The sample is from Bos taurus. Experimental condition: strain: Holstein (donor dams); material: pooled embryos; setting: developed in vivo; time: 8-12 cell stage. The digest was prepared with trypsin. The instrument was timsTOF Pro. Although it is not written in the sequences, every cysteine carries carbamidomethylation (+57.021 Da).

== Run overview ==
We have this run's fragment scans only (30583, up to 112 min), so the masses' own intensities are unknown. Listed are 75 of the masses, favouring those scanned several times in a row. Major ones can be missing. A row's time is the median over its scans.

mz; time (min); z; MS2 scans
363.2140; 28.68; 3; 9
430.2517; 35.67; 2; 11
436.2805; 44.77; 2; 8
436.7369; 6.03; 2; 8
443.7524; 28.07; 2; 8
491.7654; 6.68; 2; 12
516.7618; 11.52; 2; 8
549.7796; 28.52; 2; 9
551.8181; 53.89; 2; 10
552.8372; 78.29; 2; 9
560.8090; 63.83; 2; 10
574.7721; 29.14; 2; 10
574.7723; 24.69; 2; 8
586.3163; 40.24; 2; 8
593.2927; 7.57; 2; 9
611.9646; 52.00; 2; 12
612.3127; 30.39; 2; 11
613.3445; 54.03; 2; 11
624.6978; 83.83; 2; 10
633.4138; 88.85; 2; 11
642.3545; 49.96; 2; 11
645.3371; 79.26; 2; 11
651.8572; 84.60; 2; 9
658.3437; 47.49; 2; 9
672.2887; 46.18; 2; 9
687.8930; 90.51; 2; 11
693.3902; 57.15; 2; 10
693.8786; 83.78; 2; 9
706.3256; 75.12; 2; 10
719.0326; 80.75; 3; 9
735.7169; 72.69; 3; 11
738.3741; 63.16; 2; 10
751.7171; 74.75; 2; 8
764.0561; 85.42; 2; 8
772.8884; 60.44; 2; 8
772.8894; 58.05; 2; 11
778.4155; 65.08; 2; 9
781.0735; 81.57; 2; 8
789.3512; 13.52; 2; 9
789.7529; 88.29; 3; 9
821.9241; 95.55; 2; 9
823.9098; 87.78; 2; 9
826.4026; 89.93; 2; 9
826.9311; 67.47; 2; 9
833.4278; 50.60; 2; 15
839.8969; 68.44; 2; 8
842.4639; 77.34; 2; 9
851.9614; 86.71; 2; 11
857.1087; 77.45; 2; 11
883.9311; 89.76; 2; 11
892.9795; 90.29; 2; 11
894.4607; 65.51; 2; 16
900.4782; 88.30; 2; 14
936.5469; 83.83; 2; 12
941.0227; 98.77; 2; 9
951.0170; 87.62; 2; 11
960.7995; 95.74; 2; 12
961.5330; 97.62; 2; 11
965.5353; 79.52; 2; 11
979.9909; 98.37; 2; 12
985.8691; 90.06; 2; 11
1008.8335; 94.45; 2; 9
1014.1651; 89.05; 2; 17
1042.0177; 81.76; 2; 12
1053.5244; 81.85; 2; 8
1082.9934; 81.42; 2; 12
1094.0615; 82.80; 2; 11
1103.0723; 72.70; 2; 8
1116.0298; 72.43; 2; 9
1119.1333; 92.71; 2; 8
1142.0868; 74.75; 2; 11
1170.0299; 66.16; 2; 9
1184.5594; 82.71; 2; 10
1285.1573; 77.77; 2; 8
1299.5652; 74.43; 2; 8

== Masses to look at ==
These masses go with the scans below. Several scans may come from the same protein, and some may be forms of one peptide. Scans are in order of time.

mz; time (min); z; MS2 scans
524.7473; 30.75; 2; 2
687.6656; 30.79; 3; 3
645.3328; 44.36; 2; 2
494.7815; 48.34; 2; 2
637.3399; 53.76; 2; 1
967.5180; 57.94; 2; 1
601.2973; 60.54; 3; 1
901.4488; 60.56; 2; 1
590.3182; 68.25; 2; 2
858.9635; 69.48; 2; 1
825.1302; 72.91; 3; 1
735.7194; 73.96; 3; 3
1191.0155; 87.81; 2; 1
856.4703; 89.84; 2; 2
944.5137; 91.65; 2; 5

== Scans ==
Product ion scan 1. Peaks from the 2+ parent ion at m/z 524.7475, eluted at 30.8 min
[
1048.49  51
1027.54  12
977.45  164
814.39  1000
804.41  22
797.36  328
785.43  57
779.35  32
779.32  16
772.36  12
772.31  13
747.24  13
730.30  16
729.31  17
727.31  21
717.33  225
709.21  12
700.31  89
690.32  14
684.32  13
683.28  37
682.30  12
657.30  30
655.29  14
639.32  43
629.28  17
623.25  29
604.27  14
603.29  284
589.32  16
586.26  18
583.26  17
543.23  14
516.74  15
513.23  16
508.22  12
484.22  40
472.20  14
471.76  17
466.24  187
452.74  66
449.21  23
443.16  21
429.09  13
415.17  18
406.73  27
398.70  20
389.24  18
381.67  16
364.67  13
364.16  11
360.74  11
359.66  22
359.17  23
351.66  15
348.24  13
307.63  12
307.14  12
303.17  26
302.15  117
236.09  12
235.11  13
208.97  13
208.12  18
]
Peptide call: AYPNHYQR
How sure: high, 99%
Matched peaks:
- 303.17: y2 +QR
- 466.24: y3 +Y
- 603.29: y4 +H
- 302.15: y4^2
- 717.33: y5 +N
- 359.17: y5^2
- 814.39: y6 +P
- 977.45: y7 +Y
- 235.11: b2 +AY
- 583.26: b5 +PNH
- 449.21: y3-17
- 586.26: y4-17
- 700.31: y5-17
- 797.36: y6-17
- 729.31: b6-17
- 1048.49: p
- 415.17: internal NHY
- 543.23: internal NHYQ

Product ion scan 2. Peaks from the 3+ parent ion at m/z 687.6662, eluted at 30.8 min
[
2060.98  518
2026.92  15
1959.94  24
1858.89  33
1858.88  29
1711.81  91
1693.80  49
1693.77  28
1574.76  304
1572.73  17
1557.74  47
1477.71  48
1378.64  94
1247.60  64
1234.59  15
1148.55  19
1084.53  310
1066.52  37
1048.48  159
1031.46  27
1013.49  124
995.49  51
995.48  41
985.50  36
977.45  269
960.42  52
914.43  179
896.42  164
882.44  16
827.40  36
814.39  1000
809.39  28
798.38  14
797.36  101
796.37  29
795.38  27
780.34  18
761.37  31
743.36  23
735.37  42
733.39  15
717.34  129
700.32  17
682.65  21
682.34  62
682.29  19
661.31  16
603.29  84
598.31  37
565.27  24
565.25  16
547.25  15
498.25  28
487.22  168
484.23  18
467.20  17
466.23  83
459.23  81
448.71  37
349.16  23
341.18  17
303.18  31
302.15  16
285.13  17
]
Against scan 1, the neutral mass is about 1012.50 Da heavier. The peaks in common include that scan's y2, y3, y4, y4^2, y5, y6 and y7. Moved by the same mass: scan 1's b2 to 1247.60 (b12 here).
Peptide call: TTFHPVGSSVAYPNHYQR
How sure: high, 99%
Matched peaks:
- 303.18: y2 +QR
- 466.23: y3 +Y
- 603.29: y4 +H
- 302.15: y4^2
- 717.34: y5 +N
- 814.39: y6 +P
- 977.45: y7 +Y
- 1048.48: y8 +A
- 1234.59: y10 +SV
- 661.31: y11^2 +S
- 1378.64: y12 +G
- 1477.71: y13 +V
- 1574.76: y14 +P
- 1711.81: y15 +H
- 1858.89: y16 +F
- 1959.94: y17 +T
- 487.22: b4
- 827.40: b8
- 914.43: b9 +S
- 1013.49: b10 +V
- 1084.53: b11 +A
- 1247.60: b12 +Y
- 798.38: b15^2 +PNH
- 700.32: y5-17
- 797.36: y6-17
- 960.42: y7-17
- 1031.46: y8-17
- 1557.74: y14-17
- 1693.80: y15-18
- 809.39: b8-18
- 896.42: b9-18
- 448.71: b9-18^2
- 995.49: b10-18
- 498.25: b10-18^2
- 1066.52: b11-18
- 459.23: a4
- 985.50: a10
- 2060.98: p
- 285.13: internal FH
- 341.18: internal PVGS
- 349.16: internal PNH

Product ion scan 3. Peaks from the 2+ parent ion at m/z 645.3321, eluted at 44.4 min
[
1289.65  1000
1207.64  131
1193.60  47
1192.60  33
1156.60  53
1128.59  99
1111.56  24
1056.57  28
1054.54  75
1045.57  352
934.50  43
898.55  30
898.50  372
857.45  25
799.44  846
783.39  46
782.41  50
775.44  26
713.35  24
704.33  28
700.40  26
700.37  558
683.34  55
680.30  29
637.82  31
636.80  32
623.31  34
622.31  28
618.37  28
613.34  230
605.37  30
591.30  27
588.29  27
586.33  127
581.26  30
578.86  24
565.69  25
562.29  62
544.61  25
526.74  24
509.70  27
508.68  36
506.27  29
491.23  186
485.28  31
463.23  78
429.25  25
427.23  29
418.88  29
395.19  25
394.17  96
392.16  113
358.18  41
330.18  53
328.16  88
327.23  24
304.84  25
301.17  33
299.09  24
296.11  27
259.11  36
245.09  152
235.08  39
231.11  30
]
Peptide call: PM[Oxidation]FVVNTNVPR
How sure: high, 99%
Matched peaks:
- 485.28: y4
- 586.33: y5 +T
- 700.37: y6 +N
- 799.44: y7 +V
- 898.50: y8 +V
- 1045.57: y9 +F
- 1192.60: y10 +M[Oxidation]
- 245.09: b2 +PM[Oxidation]
- 392.16: b3 +F
- 491.23: b4 +V
- 704.33: b6 +VN
- 683.34: y6-17
- 782.41: y7-17
- 588.29: y10-17^2
- 328.16: b3-64
- 427.23: b4-64
- 463.23: a4
- 613.34: p-64^2
- 1289.65: p
- 1193.60: y10 isotope

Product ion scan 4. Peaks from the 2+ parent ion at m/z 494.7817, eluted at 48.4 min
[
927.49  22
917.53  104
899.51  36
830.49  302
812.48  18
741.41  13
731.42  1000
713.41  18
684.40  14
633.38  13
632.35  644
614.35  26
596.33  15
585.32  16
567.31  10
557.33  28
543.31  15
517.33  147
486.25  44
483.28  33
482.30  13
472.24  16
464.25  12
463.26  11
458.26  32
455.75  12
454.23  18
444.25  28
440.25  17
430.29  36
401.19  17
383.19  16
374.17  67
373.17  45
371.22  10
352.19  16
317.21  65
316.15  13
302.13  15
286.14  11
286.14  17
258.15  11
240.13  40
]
Peptide call: ASVVDSLGLK
How sure: high, 99%
Matched peaks:
- 317.21: y3 +GLK
- 430.29: y4 +L
- 517.33: y5 +S
- 632.35: y6 +D
- 731.42: y7 +V
- 830.49: y8 +V
- 917.53: y9 +S
- 258.15: b3 +ASV
- 472.24: b5 +VD
- 614.35: y6-18
- 713.41: y7-18
- 812.48: y8-18
- 899.51: y9-18
- 240.13: b3-18
- 454.23: b5-18
- 316.15: internal DSL
- 371.22: internal SLGL
- 373.17: internal DSLG

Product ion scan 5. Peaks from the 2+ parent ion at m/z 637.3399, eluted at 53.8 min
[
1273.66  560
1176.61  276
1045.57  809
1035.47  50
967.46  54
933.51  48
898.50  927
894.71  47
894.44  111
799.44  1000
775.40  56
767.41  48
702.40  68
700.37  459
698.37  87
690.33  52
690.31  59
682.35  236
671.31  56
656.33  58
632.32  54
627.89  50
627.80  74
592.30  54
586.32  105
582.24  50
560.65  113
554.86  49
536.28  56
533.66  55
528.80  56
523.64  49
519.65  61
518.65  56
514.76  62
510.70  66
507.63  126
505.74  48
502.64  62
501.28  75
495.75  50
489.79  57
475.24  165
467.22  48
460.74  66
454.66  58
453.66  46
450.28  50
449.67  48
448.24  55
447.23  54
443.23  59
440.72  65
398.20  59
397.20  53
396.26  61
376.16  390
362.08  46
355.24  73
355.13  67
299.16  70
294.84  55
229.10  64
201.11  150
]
Compared with scan 3, this peptide measures about 15.98 Da lighter. Shared peaks include that scan's y5, y6, y7, y8 and y9. Shifted by that mass: that scan's b2 to 229.10, b3 to 376.16, b4 to 475.24, y10 to 1176.61.
Peptide call: PMFVVNTNVPR
How sure: fairly high, 90%
Matched peaks:
- 586.32: y5
- 700.37: y6 +N
- 799.44: y7 +V
- 898.50: y8 +V
- 1045.57: y9 +F
- 1176.61: y10 +M
- 229.10: b2 +PM
- 376.16: b3 +F
- 475.24: b4 +V
- 682.35: y6-18
- 671.31: b6-17
- 201.11: a2
- 1273.66: p

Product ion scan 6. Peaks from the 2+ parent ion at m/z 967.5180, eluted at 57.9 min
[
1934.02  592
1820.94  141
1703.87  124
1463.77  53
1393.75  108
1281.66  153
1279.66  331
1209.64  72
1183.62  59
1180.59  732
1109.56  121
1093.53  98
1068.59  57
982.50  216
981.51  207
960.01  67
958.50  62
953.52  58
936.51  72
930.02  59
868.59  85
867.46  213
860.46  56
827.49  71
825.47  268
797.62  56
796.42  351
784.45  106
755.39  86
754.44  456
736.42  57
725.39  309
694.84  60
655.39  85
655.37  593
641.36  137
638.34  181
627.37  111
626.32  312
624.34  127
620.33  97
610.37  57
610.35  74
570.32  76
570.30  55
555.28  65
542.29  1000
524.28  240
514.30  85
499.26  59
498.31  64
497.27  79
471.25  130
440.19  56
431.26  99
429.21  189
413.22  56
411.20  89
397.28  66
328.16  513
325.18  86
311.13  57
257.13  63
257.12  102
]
Peptide call: ITQQAIVAQNAAVQAVTAH
How sure: high, 98%
Matched peaks:
- 328.16: y3 +TAH
- 626.32: y6 +QAV
- 725.39: y7 +V
- 796.42: y8 +A
- 867.46: y9 +A
- 981.51: y10 +N
- 1109.56: y11 +Q
- 555.28: y11^2
- 1180.59: y12 +A
- 1279.66: y13 +V
- 1463.77: y15 +AI
- 860.46: y17^2 +QQ
- 1820.94: y18 +T
- 471.25: b4
- 542.29: b5 +A
- 655.37: b6 +I
- 754.44: b7 +V
- 825.47: b8 +A
- 1209.64: b12
- 325.18: b3-18
- 524.28: b5-18
- 638.34: b6-17
- 736.42: b7-18
- 936.51: b9-17
- 958.50: p-18^2
- 1934.02: p
- 257.12: internal QQ
- 429.21: internal TQQA

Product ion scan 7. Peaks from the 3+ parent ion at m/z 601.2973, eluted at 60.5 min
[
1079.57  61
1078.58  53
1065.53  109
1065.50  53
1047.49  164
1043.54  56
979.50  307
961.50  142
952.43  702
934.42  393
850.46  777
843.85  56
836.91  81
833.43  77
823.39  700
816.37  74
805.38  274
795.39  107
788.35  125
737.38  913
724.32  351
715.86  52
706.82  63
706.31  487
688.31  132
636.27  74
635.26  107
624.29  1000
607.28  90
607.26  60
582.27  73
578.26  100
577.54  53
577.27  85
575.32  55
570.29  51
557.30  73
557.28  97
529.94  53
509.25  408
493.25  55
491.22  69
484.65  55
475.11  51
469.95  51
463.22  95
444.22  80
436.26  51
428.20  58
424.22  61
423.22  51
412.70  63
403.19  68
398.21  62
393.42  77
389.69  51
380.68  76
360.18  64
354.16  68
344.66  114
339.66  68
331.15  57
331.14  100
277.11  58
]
Peptide call: EELHSQVELLNSFEK
How sure: high, 99%
Matched peaks:
- 423.22: y3 +FEK
- 624.29: y5 +NS
- 737.38: y6 +L
- 850.46: y7 +L
- 979.50: y8 +E
- 1078.58: y9 +V
- 715.86: y12^2 +HSQ
- 836.91: y14^2 +EL
- 724.32: b6
- 823.39: b7 +V
- 952.43: b8 +E
- 1065.53: b9 +L
- 607.28: y5-17
- 360.18: y6-18^2
- 833.43: y7-17
- 961.50: y8-18
- 354.16: b3-18
- 491.22: b4-18
- 578.26: b5-18
- 706.31: b6-18
- 805.38: b7-18
- 403.19: b7-18^2
- 934.42: b8-18
- 1047.49: b9-18
- 277.11: internal FE

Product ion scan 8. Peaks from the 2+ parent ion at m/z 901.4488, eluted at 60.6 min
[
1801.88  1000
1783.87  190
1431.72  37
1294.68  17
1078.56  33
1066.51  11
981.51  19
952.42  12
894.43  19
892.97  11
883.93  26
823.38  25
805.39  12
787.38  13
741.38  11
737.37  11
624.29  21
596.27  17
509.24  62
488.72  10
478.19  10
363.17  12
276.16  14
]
Same neutral mass as scan 7, in a different charge state and at about the same time. Shared peaks include scan 7's b7, b8, y5, y6 and y9.
Peptide call: EELHSQVELLNSFEK
How sure: fairly high, 90%
Matched peaks:
- 276.16: y2 +EK
- 624.29: y5 +NSF
- 737.37: y6 +L
- 1078.56: y9 +VEL
- 509.24: b4
- 596.27: b5 +S
- 823.38: b7 +QV
- 952.42: b8 +E
- 805.39: b7-18
- 1801.88: p

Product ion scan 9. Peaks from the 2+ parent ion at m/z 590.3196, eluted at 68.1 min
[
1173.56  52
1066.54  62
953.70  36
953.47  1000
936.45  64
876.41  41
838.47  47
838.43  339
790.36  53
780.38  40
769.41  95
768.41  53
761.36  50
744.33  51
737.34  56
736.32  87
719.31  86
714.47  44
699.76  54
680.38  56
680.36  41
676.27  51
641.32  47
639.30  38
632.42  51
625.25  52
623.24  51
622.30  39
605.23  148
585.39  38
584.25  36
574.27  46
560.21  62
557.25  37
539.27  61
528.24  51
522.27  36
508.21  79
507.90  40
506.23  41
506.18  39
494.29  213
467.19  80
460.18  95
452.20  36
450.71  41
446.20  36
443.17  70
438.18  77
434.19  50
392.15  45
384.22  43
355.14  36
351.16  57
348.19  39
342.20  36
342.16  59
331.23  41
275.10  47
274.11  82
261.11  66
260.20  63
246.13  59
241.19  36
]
Peptide call: LLDASWYLAK
How sure: high, 99%
Matched peaks:
- 331.23: y3 +LAK
- 494.29: y4 +Y
- 680.38: y5 +W
- 838.43: y7 +AS
- 953.47: y8 +D
- 1066.54: y9 +L
- 342.20: b3 +LLD
- 936.45: y8-17
- 460.18: internal DASW
- 508.21: internal ASWY

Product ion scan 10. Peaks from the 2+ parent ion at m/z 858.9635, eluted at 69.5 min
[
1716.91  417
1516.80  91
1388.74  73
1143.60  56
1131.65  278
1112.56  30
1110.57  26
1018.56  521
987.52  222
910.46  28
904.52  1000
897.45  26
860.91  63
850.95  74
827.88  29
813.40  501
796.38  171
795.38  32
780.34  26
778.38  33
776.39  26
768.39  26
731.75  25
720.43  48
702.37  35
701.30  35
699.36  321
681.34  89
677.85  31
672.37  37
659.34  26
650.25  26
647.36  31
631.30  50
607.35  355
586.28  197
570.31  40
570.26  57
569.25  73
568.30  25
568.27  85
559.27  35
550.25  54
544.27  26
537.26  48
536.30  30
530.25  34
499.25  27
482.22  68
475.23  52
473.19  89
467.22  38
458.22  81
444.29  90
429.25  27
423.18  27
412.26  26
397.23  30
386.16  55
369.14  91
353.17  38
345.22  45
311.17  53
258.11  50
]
Peptide call: LSQEQLNPSIYVGLR
How sure: high, 99%
Matched peaks:
- 345.22: y3 +GLR
- 444.29: y4 +V
- 607.35: y5 +Y
- 720.43: y6 +I
- 904.52: y8 +PS
- 1018.56: y9 +N
- 1131.65: y10 +L
- 1388.74: y12 +EQ
- 1516.80: y13 +Q
- 458.22: b4
- 586.28: b5 +Q
- 699.36: b6 +L
- 813.40: b7 +N
- 910.46: b8 +P
- 1110.57: b10 +SI
- 311.17: b3-18
- 568.27: b5-18
- 569.25: b5-17
- 796.38: b7-17
- 1716.91: p
- 258.11: internal QE
- 386.16: internal QEQ
- 473.19: internal SQEQ
- 499.25: internal QEQL

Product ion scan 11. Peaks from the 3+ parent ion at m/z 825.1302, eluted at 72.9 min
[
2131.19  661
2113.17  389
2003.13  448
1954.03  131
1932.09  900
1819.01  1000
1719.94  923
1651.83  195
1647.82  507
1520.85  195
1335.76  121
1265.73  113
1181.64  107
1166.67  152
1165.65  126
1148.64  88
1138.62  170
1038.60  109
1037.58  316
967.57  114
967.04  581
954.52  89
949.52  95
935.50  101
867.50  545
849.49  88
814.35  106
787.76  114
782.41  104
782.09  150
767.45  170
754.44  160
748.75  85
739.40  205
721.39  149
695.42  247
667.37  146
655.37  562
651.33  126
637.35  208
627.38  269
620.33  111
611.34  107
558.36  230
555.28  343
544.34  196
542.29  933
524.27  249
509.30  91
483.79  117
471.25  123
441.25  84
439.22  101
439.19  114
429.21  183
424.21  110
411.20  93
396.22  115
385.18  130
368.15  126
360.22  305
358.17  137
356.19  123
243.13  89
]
Relative to scan 6, this peptide measures about 539.35 Da heavier. The peaks in common include that scan's b4, b5, b6 and b7. Moved by the same mass: that scan's y3 to 867.50 (y8 here), y6 to 1165.65 (y11 here), y8 to 1335.76 (y13 here), y10 to 1520.85 (y15 here), y12 to 1719.94 (y17 here).
Peptide call: ITQQAIVAQNAAVQAVTAHANILK
How sure: high, 99%
Matched peaks:
- 558.36: y5
- 695.42: y6 +H
- 867.50: y8 +TA
- 483.79: y9^2 +V
- 1165.65: y11 +QA
- 1335.76: y13 +AV
- 1520.85: y15 +NA
- 1719.94: y17 +AQ
- 1819.01: y18 +V
- 1932.09: y19 +I
- 2003.13: y20 +A
- 2131.19: y21 +Q
- 471.25: b4
- 542.29: b5 +A
- 655.37: b6 +I
- 754.44: b7 +V
- 1138.62: b11
- 849.49: y8-18
- 1148.64: y11-17
- 2113.17: y21-18
- 524.27: b5-18
- 637.35: b6-18
- 949.52: b19-18^2
- 627.38: a6
- 356.19: internal NAAV
- 358.17: internal TQQ
- 385.18: internal AQNA
- 429.21: internal TQQA

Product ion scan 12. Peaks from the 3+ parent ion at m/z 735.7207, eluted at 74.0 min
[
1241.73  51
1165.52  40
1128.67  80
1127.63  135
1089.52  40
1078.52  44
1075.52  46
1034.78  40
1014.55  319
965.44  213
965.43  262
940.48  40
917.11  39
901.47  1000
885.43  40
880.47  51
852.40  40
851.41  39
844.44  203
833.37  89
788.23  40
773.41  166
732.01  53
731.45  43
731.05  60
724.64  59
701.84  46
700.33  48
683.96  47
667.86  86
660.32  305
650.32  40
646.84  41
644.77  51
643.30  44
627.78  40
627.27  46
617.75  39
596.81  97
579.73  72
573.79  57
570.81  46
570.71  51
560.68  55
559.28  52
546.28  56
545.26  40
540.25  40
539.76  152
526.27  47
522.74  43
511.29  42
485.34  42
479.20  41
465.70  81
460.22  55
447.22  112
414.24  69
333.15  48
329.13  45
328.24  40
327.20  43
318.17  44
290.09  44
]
Peptide call: GHLDNISNNLLIGAINVENGK
How sure: high, 99%
Matched peaks:
- 318.17: y3 +NGK
- 447.22: y4 +E
- 660.32: y6 +NV
- 773.41: y7 +I
- 844.44: y8 +A
- 901.47: y9 +G
- 1014.55: y10 +I
- 1127.63: y11 +L
- 650.32: b6
- 965.44: b9 +SNN
- 1078.52: b10 +L
- 539.76: b10^2
- 643.30: y6-17
- 940.48: y18-18^2
- 327.20: internal INV

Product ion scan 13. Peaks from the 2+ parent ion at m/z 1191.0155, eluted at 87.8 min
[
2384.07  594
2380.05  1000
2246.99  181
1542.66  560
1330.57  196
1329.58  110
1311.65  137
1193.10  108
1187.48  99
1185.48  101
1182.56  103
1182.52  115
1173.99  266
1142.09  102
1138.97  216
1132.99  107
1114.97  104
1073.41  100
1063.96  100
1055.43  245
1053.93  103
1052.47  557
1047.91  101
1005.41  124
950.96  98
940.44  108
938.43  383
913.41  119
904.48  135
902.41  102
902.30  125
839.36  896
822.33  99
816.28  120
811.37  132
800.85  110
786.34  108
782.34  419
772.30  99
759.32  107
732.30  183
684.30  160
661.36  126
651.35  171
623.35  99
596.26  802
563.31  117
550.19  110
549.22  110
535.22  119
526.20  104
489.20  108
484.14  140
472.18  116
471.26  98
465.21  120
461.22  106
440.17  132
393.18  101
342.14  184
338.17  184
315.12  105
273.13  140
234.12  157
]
Peptide call: IYINFCDM[Oxidation]NAANVGWNGSTFA
How sure: fairly high, 90%
Matched peaks:
- 338.17: y3 +TFA
- 596.26: y6 +NGS
- 782.34: y7 +W
- 839.36: y8 +G
- 938.43: y9 +V
- 1052.47: y10 +N
- 651.35: b5
- 811.37: b6 +C
- 1187.48: b9 +DM[Oxidation]N
- 1542.66: b13
- 822.33: y8-17
- 1055.43: b8-18
- 623.35: a5
- 393.18: internal GSTF

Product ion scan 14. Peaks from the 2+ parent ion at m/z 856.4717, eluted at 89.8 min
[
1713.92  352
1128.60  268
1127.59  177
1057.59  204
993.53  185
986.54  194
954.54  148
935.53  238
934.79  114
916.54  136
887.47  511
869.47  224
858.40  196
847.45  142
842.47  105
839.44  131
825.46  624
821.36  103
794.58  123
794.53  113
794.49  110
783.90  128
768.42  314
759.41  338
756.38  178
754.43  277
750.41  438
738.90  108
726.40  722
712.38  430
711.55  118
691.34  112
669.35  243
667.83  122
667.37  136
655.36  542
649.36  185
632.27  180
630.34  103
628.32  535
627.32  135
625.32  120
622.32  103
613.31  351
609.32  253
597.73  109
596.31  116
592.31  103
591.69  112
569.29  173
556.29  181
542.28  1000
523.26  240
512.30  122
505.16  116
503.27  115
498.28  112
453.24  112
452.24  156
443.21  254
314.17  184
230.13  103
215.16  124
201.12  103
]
Peptide call: VEIEAIAVQGPLTTASL
How sure: fairly high, 90%
Matched peaks:
- 759.41: y8
- 887.47: y9 +Q
- 986.54: y10 +V
- 1057.59: y11 +A
- 542.28: b5
- 655.36: b6 +I
- 726.40: b7 +A
- 825.46: b8 +V
- 869.47: y9-18
- 453.24: b4-18
- 935.53: b9-18
- 993.53: b10-17
- 201.12: a2
- 847.45: p-18^2
- 314.17: internal IEA
- 443.21: internal EIEA

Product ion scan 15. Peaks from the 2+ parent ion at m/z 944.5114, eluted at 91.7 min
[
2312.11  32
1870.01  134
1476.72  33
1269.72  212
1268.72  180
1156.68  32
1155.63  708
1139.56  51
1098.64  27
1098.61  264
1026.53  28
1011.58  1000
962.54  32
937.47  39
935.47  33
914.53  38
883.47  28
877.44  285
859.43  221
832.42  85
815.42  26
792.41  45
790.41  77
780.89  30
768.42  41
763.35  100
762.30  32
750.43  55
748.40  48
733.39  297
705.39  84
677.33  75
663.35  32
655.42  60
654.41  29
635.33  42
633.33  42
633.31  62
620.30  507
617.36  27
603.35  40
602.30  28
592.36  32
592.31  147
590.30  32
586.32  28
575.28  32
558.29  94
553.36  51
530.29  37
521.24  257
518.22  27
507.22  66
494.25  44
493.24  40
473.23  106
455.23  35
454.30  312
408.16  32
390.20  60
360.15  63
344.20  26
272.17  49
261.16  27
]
Peptide call: LFEMVLGSPPYTVPLPK
How sure: high, 99%
Matched peaks:
- 454.30: y4
- 553.36: y5 +V
- 654.41: y6 +T
- 914.53: y8 +PY
- 1011.58: y9 +P
- 1098.61: y10 +S
- 1155.63: y11 +G
- 1268.72: y12 +L
- 261.16: b2 +LF
- 390.20: b3 +E
- 521.24: b4 +M
- 620.30: b5 +V
- 733.39: b6 +L
- 790.41: b7 +G
- 877.44: b8 +S
- 602.30: b5-18
- 859.43: b8-18
- 493.24: a4
- 592.31: a5
- 705.39: a6
- 344.20: internal MVL
- 360.15: internal EMV
- 408.16: internal FEM
- 507.22: internal FEMV
- 558.29: internal PPYTV
- 1269.72: y12 isotope

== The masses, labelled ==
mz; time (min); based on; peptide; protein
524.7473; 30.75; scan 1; AYPNHYQR; ZP2
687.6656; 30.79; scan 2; TTFHPVGSSVAYPNHYQR; ZP2
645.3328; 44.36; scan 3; PM[Oxidation]FVVNTNVPR; MIF
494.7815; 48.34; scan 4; ASVVDSLGLK; ZP2
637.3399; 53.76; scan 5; PMFVVNTNVPR; MIF
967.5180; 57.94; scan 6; ITQQAIVAQNAAVQAVTAH; IMMT
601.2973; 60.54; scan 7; EELHSQVELLNSFEK; TPP2
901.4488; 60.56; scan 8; EELHSQVELLNSFEK; TPP2
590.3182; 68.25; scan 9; LLDASWYLAK; MPST
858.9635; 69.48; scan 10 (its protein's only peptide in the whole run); LSQEQLNPSIYVGLR; TCN2 (rests on one peptide)
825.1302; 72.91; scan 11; ITQQAIVAQNAAVQAVTAHANILK; IMMT
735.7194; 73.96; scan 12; GHLDNISNNLLIGAINVENGK; ACO2
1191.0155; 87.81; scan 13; IYINFCDM[Oxidation]NAANVGWNGSTFA; MIF
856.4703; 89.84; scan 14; VEIEAIAVQGPLTTASL; RIDA
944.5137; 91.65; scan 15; LFEMVLGSPPYTVPLPK; IMMT

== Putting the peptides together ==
- Scans 1, 2 and 4: 3 peptides of Zona pellucida sperm-binding protein 2 (ZP2, Q9BH10). These scans cover residues 71-80 and 570-587 of its 713 residues.
- Scans 3, 5 and 13: 2 peptides of Macrophage migration inhibitory factor (MIF, P80177). These scans cover residues 2-12 and 95-115 of its 115 residues.
- Scans 6, 11 and 15: 3 peptides of MICOS complex subunit MIC60 (IMMT, F1MXX0). These scans cover residues 85-101 and 223-246 of its 749 residues.